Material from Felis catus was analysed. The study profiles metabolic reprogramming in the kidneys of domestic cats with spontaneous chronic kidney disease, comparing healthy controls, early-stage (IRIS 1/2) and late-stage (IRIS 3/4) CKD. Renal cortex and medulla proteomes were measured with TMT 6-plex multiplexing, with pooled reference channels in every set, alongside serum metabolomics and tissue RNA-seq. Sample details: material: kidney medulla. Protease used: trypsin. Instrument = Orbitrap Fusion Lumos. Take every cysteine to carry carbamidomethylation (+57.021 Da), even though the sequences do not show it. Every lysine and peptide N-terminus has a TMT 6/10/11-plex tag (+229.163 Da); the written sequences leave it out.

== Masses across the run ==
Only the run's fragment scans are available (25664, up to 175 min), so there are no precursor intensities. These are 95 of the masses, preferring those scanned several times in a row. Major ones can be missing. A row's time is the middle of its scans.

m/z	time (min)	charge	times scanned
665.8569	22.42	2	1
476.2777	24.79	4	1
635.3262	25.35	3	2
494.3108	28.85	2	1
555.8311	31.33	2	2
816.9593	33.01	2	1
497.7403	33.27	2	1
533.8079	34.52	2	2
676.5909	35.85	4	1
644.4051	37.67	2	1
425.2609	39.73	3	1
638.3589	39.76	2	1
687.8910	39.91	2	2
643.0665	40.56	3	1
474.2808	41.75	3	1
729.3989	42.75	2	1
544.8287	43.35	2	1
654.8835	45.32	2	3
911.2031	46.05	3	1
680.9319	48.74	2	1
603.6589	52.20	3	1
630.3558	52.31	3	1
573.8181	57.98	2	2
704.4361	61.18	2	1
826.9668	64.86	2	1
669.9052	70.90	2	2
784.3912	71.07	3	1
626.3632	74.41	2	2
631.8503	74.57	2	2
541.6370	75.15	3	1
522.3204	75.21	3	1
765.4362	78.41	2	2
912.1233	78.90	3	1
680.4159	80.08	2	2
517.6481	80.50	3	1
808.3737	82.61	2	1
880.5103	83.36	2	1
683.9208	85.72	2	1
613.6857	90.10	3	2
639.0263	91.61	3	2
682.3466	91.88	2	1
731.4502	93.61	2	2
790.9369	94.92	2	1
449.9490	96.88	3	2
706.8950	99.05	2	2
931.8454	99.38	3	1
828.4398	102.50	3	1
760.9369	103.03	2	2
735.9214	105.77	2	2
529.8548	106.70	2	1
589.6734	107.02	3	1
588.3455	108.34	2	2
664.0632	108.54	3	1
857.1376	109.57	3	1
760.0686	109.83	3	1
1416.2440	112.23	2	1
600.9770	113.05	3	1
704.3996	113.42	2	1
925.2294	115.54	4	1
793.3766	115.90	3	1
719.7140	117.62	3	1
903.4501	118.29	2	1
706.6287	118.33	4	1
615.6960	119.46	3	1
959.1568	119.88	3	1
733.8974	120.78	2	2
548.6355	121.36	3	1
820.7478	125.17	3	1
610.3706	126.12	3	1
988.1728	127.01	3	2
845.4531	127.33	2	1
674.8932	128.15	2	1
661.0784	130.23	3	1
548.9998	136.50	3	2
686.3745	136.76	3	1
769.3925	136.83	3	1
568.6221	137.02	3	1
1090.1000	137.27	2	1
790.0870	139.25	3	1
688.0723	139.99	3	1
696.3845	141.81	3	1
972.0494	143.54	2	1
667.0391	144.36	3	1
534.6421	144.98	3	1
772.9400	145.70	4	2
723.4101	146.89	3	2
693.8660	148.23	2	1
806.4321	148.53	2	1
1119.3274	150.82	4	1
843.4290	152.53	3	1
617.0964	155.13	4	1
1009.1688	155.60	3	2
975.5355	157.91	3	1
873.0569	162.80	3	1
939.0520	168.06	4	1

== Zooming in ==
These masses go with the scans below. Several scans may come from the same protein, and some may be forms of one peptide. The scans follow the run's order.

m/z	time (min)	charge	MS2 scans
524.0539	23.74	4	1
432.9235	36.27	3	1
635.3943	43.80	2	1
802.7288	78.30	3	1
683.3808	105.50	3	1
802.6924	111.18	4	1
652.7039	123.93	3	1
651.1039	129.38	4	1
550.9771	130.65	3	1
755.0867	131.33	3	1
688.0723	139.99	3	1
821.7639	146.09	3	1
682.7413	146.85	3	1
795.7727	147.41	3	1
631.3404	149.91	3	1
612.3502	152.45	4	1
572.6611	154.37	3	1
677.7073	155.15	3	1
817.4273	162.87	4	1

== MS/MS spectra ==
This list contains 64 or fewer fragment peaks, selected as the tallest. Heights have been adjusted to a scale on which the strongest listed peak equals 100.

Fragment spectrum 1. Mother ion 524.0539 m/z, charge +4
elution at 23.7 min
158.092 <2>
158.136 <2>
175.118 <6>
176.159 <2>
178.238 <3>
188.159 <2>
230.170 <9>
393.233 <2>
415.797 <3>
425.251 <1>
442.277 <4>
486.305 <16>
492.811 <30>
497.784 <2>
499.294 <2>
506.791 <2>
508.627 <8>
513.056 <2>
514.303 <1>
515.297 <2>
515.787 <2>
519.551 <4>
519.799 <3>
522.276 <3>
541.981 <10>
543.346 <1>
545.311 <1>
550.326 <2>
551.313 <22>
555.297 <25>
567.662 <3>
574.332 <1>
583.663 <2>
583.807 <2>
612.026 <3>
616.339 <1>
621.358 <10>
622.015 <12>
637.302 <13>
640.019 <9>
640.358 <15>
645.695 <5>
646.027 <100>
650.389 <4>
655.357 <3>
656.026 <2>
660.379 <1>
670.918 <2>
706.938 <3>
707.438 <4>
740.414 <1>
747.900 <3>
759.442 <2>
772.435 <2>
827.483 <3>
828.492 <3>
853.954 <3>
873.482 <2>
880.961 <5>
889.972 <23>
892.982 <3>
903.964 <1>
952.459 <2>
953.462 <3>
Rank 1: YEDKDGKQPIGR (prob. 99%)
Peak identities: [(175.118, "y1"), (442.277, "y4"), (492.811, "y7++"), (550.326, "y8++"), (486.305, "y9+++"), (567.662, "y11+++"), (393.233, "b1"), (522.276, "b2"), (637.302, "b3"), (497.784, "b4++"), (555.297, "b5++"), (583.807, "b6++"), (508.627, "b7+++"), (551.313, "b8+++"), (583.663, "b9+++"), (621.358, "b10+++"), (158.092, "y1-NH3"), (425.251, "y4-NH3"), (519.551, "parent-H2O++++"), (519.799, "parent-NH3++++"), (543.346, "internal GKQ"), (230.170, "tag ion")]

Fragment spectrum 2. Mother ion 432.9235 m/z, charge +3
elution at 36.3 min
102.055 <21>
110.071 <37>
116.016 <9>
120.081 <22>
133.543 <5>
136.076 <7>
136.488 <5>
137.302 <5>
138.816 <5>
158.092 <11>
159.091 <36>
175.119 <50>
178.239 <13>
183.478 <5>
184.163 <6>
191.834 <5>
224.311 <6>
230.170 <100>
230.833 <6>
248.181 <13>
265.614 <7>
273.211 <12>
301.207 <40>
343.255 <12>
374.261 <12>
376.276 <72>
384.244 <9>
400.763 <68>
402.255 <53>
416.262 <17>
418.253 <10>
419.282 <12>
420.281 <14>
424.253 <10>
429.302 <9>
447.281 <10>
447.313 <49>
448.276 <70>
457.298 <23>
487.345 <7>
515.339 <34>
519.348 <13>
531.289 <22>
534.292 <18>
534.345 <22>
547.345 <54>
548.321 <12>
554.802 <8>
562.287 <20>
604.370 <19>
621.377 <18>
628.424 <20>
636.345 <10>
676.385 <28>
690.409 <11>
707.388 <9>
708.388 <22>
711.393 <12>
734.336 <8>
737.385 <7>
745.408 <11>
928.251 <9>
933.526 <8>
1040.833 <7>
Rank 1: AFVESSAK (prob. 99%)
Peak identities: [(376.276, "y1"), (447.313, "y2"), (534.345, "y3"), (621.377, "y4"), (301.207, "b1"), (448.276, "b2"), (547.345, "b3"), (676.385, "b4"), (429.302, "y2-H2O"), (745.408, "b5-H2O"), (273.211, "a1"), (420.281, "a2"), (519.348, "a3"), (102.055, "immonium E"), (120.081, "immonium F"), (230.170, "tag ion")]

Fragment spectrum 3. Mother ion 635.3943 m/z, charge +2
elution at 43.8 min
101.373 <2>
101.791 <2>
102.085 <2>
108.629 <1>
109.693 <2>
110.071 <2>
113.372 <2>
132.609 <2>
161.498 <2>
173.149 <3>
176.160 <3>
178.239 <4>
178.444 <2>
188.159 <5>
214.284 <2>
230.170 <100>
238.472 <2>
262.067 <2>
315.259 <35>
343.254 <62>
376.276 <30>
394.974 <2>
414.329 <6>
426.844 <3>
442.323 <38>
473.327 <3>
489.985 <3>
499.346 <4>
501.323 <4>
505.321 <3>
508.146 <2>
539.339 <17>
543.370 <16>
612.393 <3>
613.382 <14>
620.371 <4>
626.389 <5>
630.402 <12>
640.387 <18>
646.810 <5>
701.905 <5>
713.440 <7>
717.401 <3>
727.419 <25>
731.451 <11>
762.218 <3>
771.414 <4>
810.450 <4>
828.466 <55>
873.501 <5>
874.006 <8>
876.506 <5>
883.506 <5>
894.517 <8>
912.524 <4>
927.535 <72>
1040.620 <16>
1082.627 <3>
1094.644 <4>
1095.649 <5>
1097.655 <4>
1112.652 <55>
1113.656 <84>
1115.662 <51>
Rank 1: IVTSTYK (prob. 99%)
Peak identities: [(376.276, "y1"), (539.339, "y2"), (640.387, "y3"), (727.419, "y4"), (828.466, "y5"), (927.535, "y6"), (343.254, "b1"), (442.323, "b2"), (543.370, "b3"), (630.402, "b4"), (731.451, "b5"), (894.517, "b6"), (810.450, "y5-H2O"), (612.393, "b4-H2O"), (713.440, "b5-H2O"), (876.506, "b6-H2O"), (315.259, "a1"), (414.329, "a2"), (626.389, "parent-H2O++"), (230.170, "tag ion")]

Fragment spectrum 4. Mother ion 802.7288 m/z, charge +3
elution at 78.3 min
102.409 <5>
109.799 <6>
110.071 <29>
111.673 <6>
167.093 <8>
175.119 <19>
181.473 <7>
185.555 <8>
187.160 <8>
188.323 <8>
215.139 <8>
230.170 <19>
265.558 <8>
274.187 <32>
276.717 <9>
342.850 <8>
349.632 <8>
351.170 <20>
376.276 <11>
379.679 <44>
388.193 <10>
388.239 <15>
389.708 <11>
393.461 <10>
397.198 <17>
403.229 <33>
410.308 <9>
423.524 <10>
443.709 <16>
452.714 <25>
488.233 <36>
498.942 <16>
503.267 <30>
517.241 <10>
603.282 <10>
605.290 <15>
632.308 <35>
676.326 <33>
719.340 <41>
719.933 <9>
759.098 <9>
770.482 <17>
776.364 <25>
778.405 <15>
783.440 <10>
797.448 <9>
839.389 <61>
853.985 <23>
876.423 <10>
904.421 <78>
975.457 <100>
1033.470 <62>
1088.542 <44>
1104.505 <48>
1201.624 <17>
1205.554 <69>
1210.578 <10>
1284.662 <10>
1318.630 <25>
Rank 1: SADESGQALLTAGHYASDEVR (prob. 99%)
Peak identities: [(175.119, "y1"), (274.187, "y2"), (403.229, "y3"), (605.290, "y5"), (676.326, "y6"), (839.389, "y7"), (1033.470, "y9"), (517.241, "y9++"), (1104.505, "y10"), (1205.554, "y11"), (603.282, "y11++"), (1318.630, "y12"), (388.239, "b2"), (503.267, "b3"), (632.308, "b4"), (719.340, "b5"), (776.364, "b6"), (904.421, "b7"), (975.457, "b8"), (1088.542, "b9"), (1201.624, "b10"), (1284.662, "b11-H2O"), (876.423, "a7"), (215.139, "internal LT"), (110.071, "immonium H"), (230.170, "tag ion")]

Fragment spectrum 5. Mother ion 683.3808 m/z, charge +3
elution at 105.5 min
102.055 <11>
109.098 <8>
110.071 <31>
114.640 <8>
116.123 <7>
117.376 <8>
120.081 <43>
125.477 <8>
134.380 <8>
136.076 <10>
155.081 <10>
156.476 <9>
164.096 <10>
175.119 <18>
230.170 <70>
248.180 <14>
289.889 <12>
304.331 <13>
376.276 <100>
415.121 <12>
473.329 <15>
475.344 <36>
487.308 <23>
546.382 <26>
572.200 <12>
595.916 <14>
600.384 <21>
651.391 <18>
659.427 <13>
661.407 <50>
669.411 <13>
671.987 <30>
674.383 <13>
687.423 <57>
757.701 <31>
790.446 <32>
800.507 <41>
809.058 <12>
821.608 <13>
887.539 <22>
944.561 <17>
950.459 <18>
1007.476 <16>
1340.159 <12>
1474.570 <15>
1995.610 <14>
Rank 1: SLGLSLSGGEQEDAVK (prob. 99%)
Peak identities: [(376.276, "y1"), (475.344, "y2"), (546.382, "y3"), (661.407, "y4"), (790.446, "y5"), (487.308, "b3"), (687.423, "b5"), (800.507, "b6"), (887.539, "b7"), (944.561, "b8"), (669.411, "b5-H2O"), (659.427, "a5"), (102.055, "immonium E"), (230.170, "tag ion")]

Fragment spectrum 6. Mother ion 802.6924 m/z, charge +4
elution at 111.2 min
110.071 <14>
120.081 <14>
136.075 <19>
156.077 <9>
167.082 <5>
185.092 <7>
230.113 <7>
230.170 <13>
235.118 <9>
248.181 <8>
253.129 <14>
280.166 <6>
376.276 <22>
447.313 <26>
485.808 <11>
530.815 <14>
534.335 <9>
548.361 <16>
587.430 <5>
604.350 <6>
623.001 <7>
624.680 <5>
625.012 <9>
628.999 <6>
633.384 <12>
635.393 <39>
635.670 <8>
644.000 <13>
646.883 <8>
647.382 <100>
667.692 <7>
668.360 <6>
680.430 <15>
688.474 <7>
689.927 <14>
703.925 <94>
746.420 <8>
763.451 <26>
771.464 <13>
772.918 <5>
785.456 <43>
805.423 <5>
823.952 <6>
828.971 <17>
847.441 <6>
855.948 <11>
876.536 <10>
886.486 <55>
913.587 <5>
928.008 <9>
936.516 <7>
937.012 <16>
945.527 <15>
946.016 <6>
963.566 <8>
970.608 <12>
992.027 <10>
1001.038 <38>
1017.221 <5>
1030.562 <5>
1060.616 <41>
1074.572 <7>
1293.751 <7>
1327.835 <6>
Rank 1: KTPQGPPEIYSDTQFPSLQSTAK (prob. 99%)
Peak identities: [(376.276, "y1"), (447.313, "y2"), (548.361, "y3"), (635.393, "y4"), (763.451, "y5"), (876.536, "y6"), (963.566, "y7"), (1060.616, "y8"), (530.815, "y8++"), (604.350, "y9++"), (587.430, "b1"), (688.474, "b2"), (913.587, "b4"), (970.608, "b5"), (485.808, "b5++"), (534.335, "b6++"), (1293.751, "b8"), (647.382, "b8++"), (703.925, "b9++"), (785.456, "b10++"), (828.971, "b11++"), (886.486, "b12++"), (937.012, "b13++"), (1001.038, "b14++"), (1074.572, "b15++"), (746.420, "y5-NH3"), (928.008, "b13-H2O++"), (992.027, "b14-H2O++"), (167.082, "internal PS-H2O"), (185.092, "internal PS"), (230.113, "internal TQ"), (120.081, "immonium F"), (136.075, "immonium Y"), (230.170, "tag ion")]

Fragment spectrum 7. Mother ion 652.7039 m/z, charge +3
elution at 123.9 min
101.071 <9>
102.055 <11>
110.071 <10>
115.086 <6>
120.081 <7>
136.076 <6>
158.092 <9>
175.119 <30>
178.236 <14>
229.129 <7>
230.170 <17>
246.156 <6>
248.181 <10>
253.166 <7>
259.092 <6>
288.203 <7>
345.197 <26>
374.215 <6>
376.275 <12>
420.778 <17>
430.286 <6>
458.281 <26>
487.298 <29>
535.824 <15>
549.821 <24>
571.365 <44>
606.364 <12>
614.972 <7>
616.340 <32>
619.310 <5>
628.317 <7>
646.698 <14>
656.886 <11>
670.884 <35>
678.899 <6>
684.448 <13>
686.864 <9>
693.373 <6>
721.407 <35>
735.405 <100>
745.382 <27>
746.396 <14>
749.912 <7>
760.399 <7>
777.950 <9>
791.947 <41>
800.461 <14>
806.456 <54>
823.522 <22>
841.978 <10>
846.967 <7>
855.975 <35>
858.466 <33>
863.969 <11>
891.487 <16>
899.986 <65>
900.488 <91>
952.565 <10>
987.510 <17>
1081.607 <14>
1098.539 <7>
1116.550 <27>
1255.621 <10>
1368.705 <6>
Rank 1: DIILREELEELQAR (prob. 99%)
Peak identities: [(175.119, "y1"), (246.156, "y2"), (374.215, "y3"), (487.298, "y4"), (616.340, "y5"), (745.382, "y6"), (858.466, "y7"), (987.510, "y8"), (1116.550, "y9"), (693.373, "y11++"), (749.912, "y12++"), (806.456, "y13++"), (345.197, "b1"), (458.281, "b2"), (571.365, "b3"), (684.448, "b4"), (420.778, "b5++"), (549.821, "b7++"), (606.364, "b8++"), (670.884, "b9++"), (735.405, "b10++"), (791.947, "b11++"), (855.975, "b12++"), (891.487, "b13++"), (158.092, "y1-NH3"), (229.129, "y2-NH3"), (1098.539, "y9-H2O"), (1255.621, "y10-NH3"), (628.317, "y10-NH3++"), (1368.705, "y11-NH3"), (823.522, "b5-NH3"), (952.565, "b6-NH3"), (1081.607, "b7-NH3"), (846.967, "b12-H2O++"), (430.286, "a2"), (646.698, "parent-H2O+++"), (259.092, "internal EE"), (101.071, "immonium Q"), (102.055, "immonium E"), (230.170, "tag ion")]

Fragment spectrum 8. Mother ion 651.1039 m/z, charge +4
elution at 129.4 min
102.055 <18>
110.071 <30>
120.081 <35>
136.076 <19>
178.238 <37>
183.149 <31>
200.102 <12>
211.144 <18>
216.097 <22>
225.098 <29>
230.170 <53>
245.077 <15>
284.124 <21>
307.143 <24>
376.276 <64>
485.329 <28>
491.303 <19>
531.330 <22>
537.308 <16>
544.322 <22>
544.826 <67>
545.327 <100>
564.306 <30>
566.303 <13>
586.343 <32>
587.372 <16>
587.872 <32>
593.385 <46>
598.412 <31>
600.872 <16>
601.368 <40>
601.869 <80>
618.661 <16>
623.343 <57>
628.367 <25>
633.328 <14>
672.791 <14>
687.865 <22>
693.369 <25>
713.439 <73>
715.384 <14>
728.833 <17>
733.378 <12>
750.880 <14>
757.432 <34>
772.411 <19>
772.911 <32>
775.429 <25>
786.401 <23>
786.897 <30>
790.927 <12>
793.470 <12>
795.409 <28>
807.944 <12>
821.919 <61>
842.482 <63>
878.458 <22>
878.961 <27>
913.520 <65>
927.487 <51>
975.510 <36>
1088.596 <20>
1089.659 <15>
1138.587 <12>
Rank 1: ALALDEAVSQSAQIAEFHDK (prob. 99%)
Peak identities: [(376.276, "y1"), (491.303, "y2"), (628.367, "y3"), (775.429, "y4"), (975.510, "y6"), (1088.596, "y7"), (687.865, "y10++"), (795.409, "y12++"), (485.329, "b3"), (598.412, "b4"), (713.439, "b5"), (842.482, "b6"), (913.520, "b7"), (786.401, "y12-H2O++"), (786.897, "y12-NH3++"), (102.055, "immonium E"), (110.071, "immonium H"), (120.081, "immonium F"), (230.170, "tag ion")]

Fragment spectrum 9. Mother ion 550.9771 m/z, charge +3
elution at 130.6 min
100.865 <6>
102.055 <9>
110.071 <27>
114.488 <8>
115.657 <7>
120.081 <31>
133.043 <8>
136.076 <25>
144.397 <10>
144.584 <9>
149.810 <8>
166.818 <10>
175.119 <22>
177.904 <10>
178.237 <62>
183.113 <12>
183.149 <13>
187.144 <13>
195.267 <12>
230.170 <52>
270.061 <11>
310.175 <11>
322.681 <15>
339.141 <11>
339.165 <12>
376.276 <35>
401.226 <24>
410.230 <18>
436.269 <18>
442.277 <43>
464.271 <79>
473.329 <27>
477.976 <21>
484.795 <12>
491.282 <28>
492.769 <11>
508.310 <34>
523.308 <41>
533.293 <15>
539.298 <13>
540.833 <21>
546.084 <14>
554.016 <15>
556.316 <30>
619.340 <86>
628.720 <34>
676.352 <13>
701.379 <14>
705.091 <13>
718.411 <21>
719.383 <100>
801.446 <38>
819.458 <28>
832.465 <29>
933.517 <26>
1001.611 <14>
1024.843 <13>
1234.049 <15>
Rank 1: NFQVTIYNPLGR (prob. 99%)
Peak identities: [(175.119, "y1"), (442.277, "y4"), (556.316, "y5"), (719.383, "y6"), (832.465, "y7"), (933.517, "y8"), (491.282, "b2"), (619.340, "b3"), (718.411, "b4"), (819.458, "b5"), (539.298, "y5-NH3"), (701.379, "b4-NH3"), (801.446, "b5-H2O"), (120.081, "immonium F"), (136.076, "immonium Y"), (230.170, "tag ion")]

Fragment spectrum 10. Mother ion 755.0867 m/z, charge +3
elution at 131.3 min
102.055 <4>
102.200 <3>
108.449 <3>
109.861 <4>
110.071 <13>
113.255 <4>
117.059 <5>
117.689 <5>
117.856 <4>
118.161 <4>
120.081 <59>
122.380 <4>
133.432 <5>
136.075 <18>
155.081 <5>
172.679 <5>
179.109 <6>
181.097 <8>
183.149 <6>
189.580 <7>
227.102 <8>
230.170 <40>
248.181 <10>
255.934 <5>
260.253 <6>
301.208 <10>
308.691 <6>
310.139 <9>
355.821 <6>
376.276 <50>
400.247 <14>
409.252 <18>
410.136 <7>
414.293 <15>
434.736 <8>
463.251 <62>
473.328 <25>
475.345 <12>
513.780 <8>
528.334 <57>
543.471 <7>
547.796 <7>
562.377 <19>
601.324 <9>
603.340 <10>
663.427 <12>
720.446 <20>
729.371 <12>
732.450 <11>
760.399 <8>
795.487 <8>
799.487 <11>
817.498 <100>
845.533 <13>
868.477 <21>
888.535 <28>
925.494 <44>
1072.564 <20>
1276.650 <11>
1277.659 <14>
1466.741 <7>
Rank 1: AINPENGFFGVAPGTSVK (prob. 99%)
Peak identities: [(376.276, "y1"), (475.345, "y2"), (562.377, "y3"), (663.427, "y4"), (720.446, "y5"), (817.498, "y6"), (409.252, "y6++"), (888.535, "y7"), (301.208, "b1"), (414.293, "b2"), (528.334, "b3"), (868.477, "b6"), (925.494, "b7"), (1072.564, "b8"), (1276.650, "b10"), (799.487, "y6-H2O"), (400.247, "y6-H2O++"), (155.081, "internal PG"), (227.102, "internal PE"), (102.055, "immonium E"), (120.081, "immonium F"), (230.170, "tag ion"), (1277.659, "b10 13C")]

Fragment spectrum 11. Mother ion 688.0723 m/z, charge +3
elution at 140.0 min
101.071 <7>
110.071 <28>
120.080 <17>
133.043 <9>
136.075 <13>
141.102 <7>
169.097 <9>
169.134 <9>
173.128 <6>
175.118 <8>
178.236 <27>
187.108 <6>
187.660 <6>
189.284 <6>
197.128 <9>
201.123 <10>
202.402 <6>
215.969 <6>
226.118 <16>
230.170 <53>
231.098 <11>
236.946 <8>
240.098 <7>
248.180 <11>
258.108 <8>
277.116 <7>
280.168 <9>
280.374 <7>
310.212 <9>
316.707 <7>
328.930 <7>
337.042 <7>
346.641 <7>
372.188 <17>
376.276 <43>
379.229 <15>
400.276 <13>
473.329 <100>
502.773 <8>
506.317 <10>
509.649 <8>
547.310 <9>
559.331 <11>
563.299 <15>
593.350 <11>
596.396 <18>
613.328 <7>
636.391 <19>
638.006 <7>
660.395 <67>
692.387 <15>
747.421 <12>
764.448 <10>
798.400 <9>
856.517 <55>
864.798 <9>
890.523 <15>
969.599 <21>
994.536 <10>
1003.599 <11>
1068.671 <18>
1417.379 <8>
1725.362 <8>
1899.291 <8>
Rank 1: M(+15.99)LGIPVIVTEQYPK (prob. 99%)
Peak identities: [(376.276, "y1"), (473.329, "y2"), (636.391, "y3"), (764.448, "y4"), (994.536, "y6"), (547.310, "b3"), (660.395, "b4"), (856.517, "b6"), (969.599, "b7"), (1068.671, "b8"), (747.421, "y4-NH3"), (596.396, "b4-CH4SO"), (310.212, "internal IPV"), (101.071, "immonium Q"), (136.075, "immonium Y"), (230.170, "tag ion")]
Apparently also in the isolation window: IYSPLSLPQQ (2+, m/z 687.90): y3 372.188, b2 506.317, b3 593.350, b6 890.523, b7 1003.599

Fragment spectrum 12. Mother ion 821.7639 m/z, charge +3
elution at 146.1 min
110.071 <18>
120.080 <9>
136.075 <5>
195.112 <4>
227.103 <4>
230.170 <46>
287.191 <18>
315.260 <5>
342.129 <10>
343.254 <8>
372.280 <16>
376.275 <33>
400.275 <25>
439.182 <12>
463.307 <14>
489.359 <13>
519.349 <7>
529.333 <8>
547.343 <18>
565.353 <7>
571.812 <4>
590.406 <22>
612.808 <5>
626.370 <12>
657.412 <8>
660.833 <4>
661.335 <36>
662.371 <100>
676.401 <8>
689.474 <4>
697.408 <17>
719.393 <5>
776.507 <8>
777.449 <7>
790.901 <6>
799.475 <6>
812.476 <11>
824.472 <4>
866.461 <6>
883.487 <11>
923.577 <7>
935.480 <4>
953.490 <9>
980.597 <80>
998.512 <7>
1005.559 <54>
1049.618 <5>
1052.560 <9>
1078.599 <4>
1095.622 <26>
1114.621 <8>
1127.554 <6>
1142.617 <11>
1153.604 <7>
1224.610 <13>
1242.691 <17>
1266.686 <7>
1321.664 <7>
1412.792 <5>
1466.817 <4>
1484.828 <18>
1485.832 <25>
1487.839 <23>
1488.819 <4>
Rank 1: LWFTLDHPPEDWAYSK (prob. 99%)
Peak identities: [(376.275, "y1"), (463.307, "y2"), (626.370, "y3"), (697.408, "y4"), (883.487, "y5"), (998.512, "y6"), (1127.554, "y7"), (1224.610, "y8"), (612.808, "y8++"), (1321.664, "y9"), (661.335, "y9++"), (343.254, "b1"), (529.333, "b2"), (676.401, "b3"), (777.449, "b4"), (1005.559, "b6"), (1142.617, "b7"), (571.812, "b7++"), (790.901, "b11++"), (866.461, "y5-NH3"), (315.260, "a1"), (1114.621, "a7"), (342.129, "internal PED"), (439.182, "internal PPED"), (110.071, "immonium H"), (120.080, "immonium F"), (136.075, "immonium Y"), (230.170, "tag ion")]

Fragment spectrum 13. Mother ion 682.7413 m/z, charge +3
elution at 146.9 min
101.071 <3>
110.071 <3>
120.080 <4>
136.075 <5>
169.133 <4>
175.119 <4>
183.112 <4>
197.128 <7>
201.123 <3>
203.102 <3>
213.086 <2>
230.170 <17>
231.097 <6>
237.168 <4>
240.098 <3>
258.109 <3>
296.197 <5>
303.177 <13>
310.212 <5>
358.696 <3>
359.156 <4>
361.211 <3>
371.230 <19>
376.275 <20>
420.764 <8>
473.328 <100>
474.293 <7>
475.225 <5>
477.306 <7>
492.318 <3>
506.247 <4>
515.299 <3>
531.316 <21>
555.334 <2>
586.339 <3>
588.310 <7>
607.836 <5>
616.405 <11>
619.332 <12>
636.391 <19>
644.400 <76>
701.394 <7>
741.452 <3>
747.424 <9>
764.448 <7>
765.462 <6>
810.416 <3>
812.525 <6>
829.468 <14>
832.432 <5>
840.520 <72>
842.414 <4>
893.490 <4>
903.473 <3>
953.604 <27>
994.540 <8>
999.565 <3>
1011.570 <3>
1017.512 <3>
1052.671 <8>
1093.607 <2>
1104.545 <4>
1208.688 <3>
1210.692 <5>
Against scan 11, the neutral mass is about 15.99 Da lighter. Shared peaks include that scan's y1, y2, y3, y4 and y6. Moved by the same mass: scan 11's b3 to 531.316, b4 to 644.400, b6 to 840.520, b7 to 953.604, b8 to 1052.671.
Rank 1: MLGIPVIVTEQYPK (prob. 99%)
Peak identities: [(376.275, "y1"), (473.328, "y2"), (237.168, "y2++"), (636.391, "y3"), (764.448, "y4"), (893.490, "y5"), (994.540, "y6"), (1093.607, "y7"), (361.211, "b1"), (474.293, "b2"), (531.316, "b3"), (644.400, "b4"), (741.452, "b5"), (840.520, "b6"), (953.604, "b7"), (1052.671, "b8"), (747.424, "y4-NH3"), (616.405, "a4"), (812.525, "a6"), (169.133, "internal PV-CO"), (183.112, "internal VT-H2O"), (197.128, "internal PV"), (201.123, "internal VT"), (203.102, "internal TE-CO"), (213.086, "internal TE-H2O"), (231.097, "internal TE"), (240.098, "internal EQ-H2O"), (258.109, "internal EQ"), (310.212, "internal IPV"), (359.156, "internal TEQ"), (101.071, "immonium Q"), (136.075, "immonium Y"), (230.170, "tag ion")]

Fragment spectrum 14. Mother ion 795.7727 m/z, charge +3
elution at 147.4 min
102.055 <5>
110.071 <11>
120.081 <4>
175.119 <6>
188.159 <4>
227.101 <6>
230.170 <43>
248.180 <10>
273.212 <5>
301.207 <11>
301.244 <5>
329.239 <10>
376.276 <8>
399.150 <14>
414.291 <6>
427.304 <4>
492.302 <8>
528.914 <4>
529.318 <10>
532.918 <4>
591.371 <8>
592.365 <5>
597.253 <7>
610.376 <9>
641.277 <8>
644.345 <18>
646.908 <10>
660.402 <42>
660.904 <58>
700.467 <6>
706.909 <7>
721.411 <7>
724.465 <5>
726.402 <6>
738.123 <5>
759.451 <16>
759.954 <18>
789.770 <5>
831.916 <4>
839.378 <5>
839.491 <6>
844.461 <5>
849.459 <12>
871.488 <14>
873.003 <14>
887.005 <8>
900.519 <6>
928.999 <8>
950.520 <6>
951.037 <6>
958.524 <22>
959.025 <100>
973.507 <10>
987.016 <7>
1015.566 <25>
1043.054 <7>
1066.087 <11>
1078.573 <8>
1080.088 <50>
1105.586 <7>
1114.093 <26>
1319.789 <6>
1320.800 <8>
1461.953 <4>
Rank 1: ALDDISESIKELQFYR (prob. 99%)
Peak identities: [(175.119, "y1"), (706.909, "y9++"), (871.488, "y12++"), (928.999, "y13++"), (1043.054, "y15++"), (301.207, "b1"), (414.291, "b2"), (529.318, "b3"), (644.345, "b4"), (844.461, "b6"), (973.507, "b7"), (887.005, "b12++"), (951.037, "b13++"), (1015.566, "b14-H2O++"), (273.212, "a1"), (789.770, "parent-H2O+++"), (102.055, "immonium E"), (120.081, "immonium F"), (230.170, "tag ion")]

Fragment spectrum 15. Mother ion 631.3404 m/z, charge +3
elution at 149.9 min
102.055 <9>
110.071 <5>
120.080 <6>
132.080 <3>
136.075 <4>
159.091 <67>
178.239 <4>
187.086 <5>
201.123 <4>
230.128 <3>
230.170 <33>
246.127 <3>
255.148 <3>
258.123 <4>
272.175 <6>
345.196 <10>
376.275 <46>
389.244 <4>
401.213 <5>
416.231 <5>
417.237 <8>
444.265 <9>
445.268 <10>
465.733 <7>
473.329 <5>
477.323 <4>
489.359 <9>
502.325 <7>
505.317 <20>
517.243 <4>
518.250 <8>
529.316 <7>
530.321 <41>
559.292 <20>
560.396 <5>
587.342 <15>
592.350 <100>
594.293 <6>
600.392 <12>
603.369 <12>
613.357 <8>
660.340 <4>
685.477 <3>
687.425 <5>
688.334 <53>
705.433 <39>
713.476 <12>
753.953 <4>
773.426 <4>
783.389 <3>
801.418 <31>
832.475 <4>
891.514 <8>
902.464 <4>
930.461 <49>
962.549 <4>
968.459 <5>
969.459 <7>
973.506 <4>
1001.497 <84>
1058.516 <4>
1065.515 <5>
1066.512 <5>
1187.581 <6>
Rank 1: DVDEIEAWISEK (prob. 99%)
Peak identities: [(376.275, "y1"), (505.317, "y2"), (592.350, "y3"), (705.433, "y4"), (891.514, "y5"), (962.549, "y6"), (345.196, "b1"), (444.265, "b2"), (559.292, "b3"), (688.334, "b4"), (801.418, "b5"), (930.461, "b6"), (1001.497, "b7"), (1187.581, "b8"), (687.425, "y4-H2O"), (660.340, "a4"), (773.426, "a5"), (902.464, "a6"), (973.506, "a7"), (201.123, "internal IS"), (230.128, "internal AW-CO"), (258.123, "internal AW"), (102.055, "immonium E"), (159.091, "immonium W"), (230.170, "tag ion")]

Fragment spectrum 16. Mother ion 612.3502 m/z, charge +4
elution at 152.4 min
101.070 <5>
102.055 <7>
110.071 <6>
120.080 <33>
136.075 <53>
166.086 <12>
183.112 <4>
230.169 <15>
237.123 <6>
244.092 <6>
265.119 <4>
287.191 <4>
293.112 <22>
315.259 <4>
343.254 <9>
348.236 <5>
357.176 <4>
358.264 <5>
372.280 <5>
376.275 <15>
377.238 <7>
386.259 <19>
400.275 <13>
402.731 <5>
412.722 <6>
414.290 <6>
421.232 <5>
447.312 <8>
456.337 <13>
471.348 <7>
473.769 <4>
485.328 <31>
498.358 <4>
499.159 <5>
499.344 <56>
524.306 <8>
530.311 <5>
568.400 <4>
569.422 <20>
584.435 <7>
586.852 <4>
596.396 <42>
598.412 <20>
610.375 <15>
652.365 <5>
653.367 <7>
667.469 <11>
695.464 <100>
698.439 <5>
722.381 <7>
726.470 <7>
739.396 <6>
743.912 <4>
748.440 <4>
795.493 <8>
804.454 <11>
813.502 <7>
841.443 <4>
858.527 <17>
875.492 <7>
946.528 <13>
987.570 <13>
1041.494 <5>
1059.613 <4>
Rank 1: IAALQSFADQLIAAGHYAK (prob. 99%)
Peak identities: [(376.275, "y1"), (447.312, "y2"), (610.375, "y3"), (804.454, "y5"), (402.731, "y5++"), (875.492, "y6"), (946.528, "y7"), (473.769, "y7++"), (1059.613, "y8"), (530.311, "y8++"), (586.852, "y9++"), (743.912, "y12++"), (343.254, "b1"), (414.290, "b2"), (485.328, "b3"), (598.412, "b4"), (726.470, "b5"), (813.502, "b6"), (358.264, "y1-H2O"), (795.493, "b6-H2O"), (315.259, "a1"), (357.176, "internal DQL"), (101.070, "immonium Q"), (110.071, "immonium H"), (120.080, "immonium F"), (136.075, "immonium Y"), (230.169, "tag ion")]

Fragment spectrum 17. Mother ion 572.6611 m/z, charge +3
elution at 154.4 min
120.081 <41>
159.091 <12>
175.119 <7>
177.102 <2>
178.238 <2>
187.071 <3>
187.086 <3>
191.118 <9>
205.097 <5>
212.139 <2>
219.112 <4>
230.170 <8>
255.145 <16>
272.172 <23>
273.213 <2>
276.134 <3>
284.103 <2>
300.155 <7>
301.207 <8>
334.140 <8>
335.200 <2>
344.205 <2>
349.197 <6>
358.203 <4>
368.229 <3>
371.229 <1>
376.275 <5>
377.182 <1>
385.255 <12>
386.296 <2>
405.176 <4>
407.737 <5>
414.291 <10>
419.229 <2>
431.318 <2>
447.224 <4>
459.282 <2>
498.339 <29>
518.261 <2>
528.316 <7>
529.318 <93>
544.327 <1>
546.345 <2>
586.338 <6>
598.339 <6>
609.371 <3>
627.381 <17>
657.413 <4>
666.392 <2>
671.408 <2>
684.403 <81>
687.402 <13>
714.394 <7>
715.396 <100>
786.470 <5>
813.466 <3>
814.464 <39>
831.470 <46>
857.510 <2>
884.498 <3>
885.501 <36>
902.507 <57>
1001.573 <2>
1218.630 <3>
Rank 1: AIDWVAFGEIIPR (prob. 99%)
Peak identities: [(175.119, "y1"), (272.172, "y2"), (385.255, "y3"), (498.339, "y4"), (627.381, "y5"), (684.403, "y6"), (831.470, "y7"), (902.507, "y8"), (1001.573, "y9"), (301.207, "b1"), (414.291, "b2"), (529.318, "b3"), (715.396, "b4"), (814.464, "b5"), (885.501, "b6"), (1218.630, "b9"), (255.145, "y2-NH3"), (368.229, "y3-NH3"), (609.371, "y5-H2O"), (666.392, "y6-H2O"), (813.466, "y7-H2O"), (884.498, "y8-H2O"), (273.213, "a1"), (386.296, "a2"), (687.402, "a4"), (786.470, "a5"), (857.510, "a6"), (177.102, "internal FG-CO"), (187.071, "internal GE"), (191.118, "internal AF-CO"), (205.097, "internal FG"), (219.112, "internal AF"), (276.134, "internal AFG"), (300.155, "internal GEI"), (334.140, "internal FGE"), (405.176, "internal AFGE"), (447.224, "internal FGEI"), (120.081, "immonium F"), (159.091, "immonium W"), (230.170, "tag ion")]

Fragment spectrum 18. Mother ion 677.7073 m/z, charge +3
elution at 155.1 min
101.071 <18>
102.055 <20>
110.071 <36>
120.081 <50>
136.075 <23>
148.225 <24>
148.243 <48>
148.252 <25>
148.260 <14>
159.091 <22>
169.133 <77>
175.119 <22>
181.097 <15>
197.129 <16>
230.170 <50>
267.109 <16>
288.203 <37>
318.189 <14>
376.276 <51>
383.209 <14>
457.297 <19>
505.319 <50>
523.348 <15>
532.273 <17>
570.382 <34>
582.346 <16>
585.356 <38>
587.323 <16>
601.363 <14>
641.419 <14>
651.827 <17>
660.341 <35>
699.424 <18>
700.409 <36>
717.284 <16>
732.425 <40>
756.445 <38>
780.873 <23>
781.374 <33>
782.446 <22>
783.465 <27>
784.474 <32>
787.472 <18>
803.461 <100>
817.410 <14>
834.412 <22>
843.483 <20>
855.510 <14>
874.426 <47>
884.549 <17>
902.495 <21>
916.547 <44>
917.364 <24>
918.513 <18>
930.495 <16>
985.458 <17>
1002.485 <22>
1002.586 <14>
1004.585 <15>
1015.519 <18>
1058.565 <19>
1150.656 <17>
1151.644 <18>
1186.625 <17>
Rank 1: QNLFAIIQGGLDEDLR (prob. 99%)
Peak identities: [(175.119, "y1"), (288.203, "y2"), (532.273, "y4"), (817.410, "y7"), (874.426, "y8"), (1002.485, "y9"), (585.356, "b3"), (732.425, "b4"), (803.461, "b5"), (916.547, "b6"), (985.458, "y9-NH3"), (101.071, "immonium Q"), (102.055, "immonium E"), (120.081, "immonium F"), (230.170, "tag ion")]

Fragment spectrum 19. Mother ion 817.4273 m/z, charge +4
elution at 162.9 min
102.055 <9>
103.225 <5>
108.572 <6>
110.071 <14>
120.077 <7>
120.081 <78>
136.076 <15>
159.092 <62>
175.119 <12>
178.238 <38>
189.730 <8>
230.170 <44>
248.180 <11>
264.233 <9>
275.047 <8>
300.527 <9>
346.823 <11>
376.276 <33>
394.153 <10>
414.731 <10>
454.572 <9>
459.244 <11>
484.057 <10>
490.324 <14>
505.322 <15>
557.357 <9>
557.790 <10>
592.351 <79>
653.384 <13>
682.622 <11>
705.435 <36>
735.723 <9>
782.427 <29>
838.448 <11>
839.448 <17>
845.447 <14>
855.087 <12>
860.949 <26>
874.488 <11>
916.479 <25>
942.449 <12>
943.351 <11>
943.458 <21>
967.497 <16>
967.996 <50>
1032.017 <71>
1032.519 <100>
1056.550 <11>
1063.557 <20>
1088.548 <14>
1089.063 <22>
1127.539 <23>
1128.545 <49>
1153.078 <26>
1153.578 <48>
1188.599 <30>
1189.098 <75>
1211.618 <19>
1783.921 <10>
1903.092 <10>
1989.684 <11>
Against scan 15, this peptide measures about 1374.68 Da heavier. Shared peaks include that scan's y1, y2, y3 and y4.
Rank 1: LGESQTLQQFSRDVDEIEAWISEK (prob. 90%)
Peak identities: [(376.276, "y1"), (505.322, "y2"), (592.351, "y3"), (705.435, "y4"), (1211.618, "y18++"), (967.497, "b15++"), (1032.017, "b16++"), (1088.548, "b17++"), (1153.078, "b18++"), (1188.599, "b19++"), (874.488, "y5-NH3"), (102.055, "immonium E"), (120.081, "immonium F"), (159.092, "immonium W"), (230.170, "tag ion"), (1032.519, "b16++ 13C"), (1153.578, "b18++ 13C"), (1189.098, "b19++ 13C")]

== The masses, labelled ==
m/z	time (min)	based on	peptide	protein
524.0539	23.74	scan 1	YEDKDGKQPIGR	NADP-dependent oxidoreductase domain-containing protein (A0ABI7ZPU9)
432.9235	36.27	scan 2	AFVESSAK	PCK1
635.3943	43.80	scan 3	IVTSTYK	CTSZ
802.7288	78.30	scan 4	SADESGQALLTAGHYASDEVR	SPTAN1
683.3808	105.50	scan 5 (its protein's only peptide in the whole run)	SLGLSLSGGEQEDAVK	NAGK (rests on one peptide)
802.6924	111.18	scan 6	KTPQGPPEIYSDTQFPSLQSTAK	CDV3
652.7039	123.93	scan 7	DIILREELEELQAR	CYB5R1
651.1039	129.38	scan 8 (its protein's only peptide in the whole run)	ALALDEAVSQSAQIAEFHDK	MACF1 (rests on one peptide)
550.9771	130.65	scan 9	NFQVTIYNPLGR	MAN2B1
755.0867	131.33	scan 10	AINPENGFFGVAPGTSVK	PCK1
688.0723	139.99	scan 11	M(+15.99)LGIPVIVTEQYPK	ISOC1
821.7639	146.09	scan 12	LWFTLDHPPEDWAYSK	CYB5R1
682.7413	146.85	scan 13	MLGIPVIVTEQYPK	ISOC1
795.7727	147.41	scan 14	ALDDISESIKELQFYR	REXO2
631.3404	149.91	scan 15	DVDEIEAWISEK	SPTAN1
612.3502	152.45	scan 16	IAALQSFADQLIAAGHYAK	SPTAN1
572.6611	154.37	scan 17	AIDWVAFGEIIPR	ATP5PD
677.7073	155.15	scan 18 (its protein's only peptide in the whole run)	QNLFAIIQGGLDEDLR	QTRT1 (rests on one peptide)
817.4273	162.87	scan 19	LGESQTLQQFSRDVDEIEAWISEK	SPTAN1

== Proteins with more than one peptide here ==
- Scans 2 and 10: 2 peptides of Phosphoenolpyruvate carboxykinase, cytosolic [GTP] (PCK1, A0ABI7WKA3). These scans cover residues 29-36 and 325-342 of its 622 residues.
- Scans 4, 15, 16 and 19: 4 peptides of Spectrin alpha, non-erythrocytic 1 (SPTAN1, A0ABI8AFX9). These scans cover residues 419-439, 1501-1519 and 1547-1570 of its 2472 residues.
- Scans 7 and 12: 2 peptides of NADH-cytochrome b5 reductase (CYB5R1, A0ABI7XJ57). These scans cover residues 219-232 and 239-254 of its 305 residues.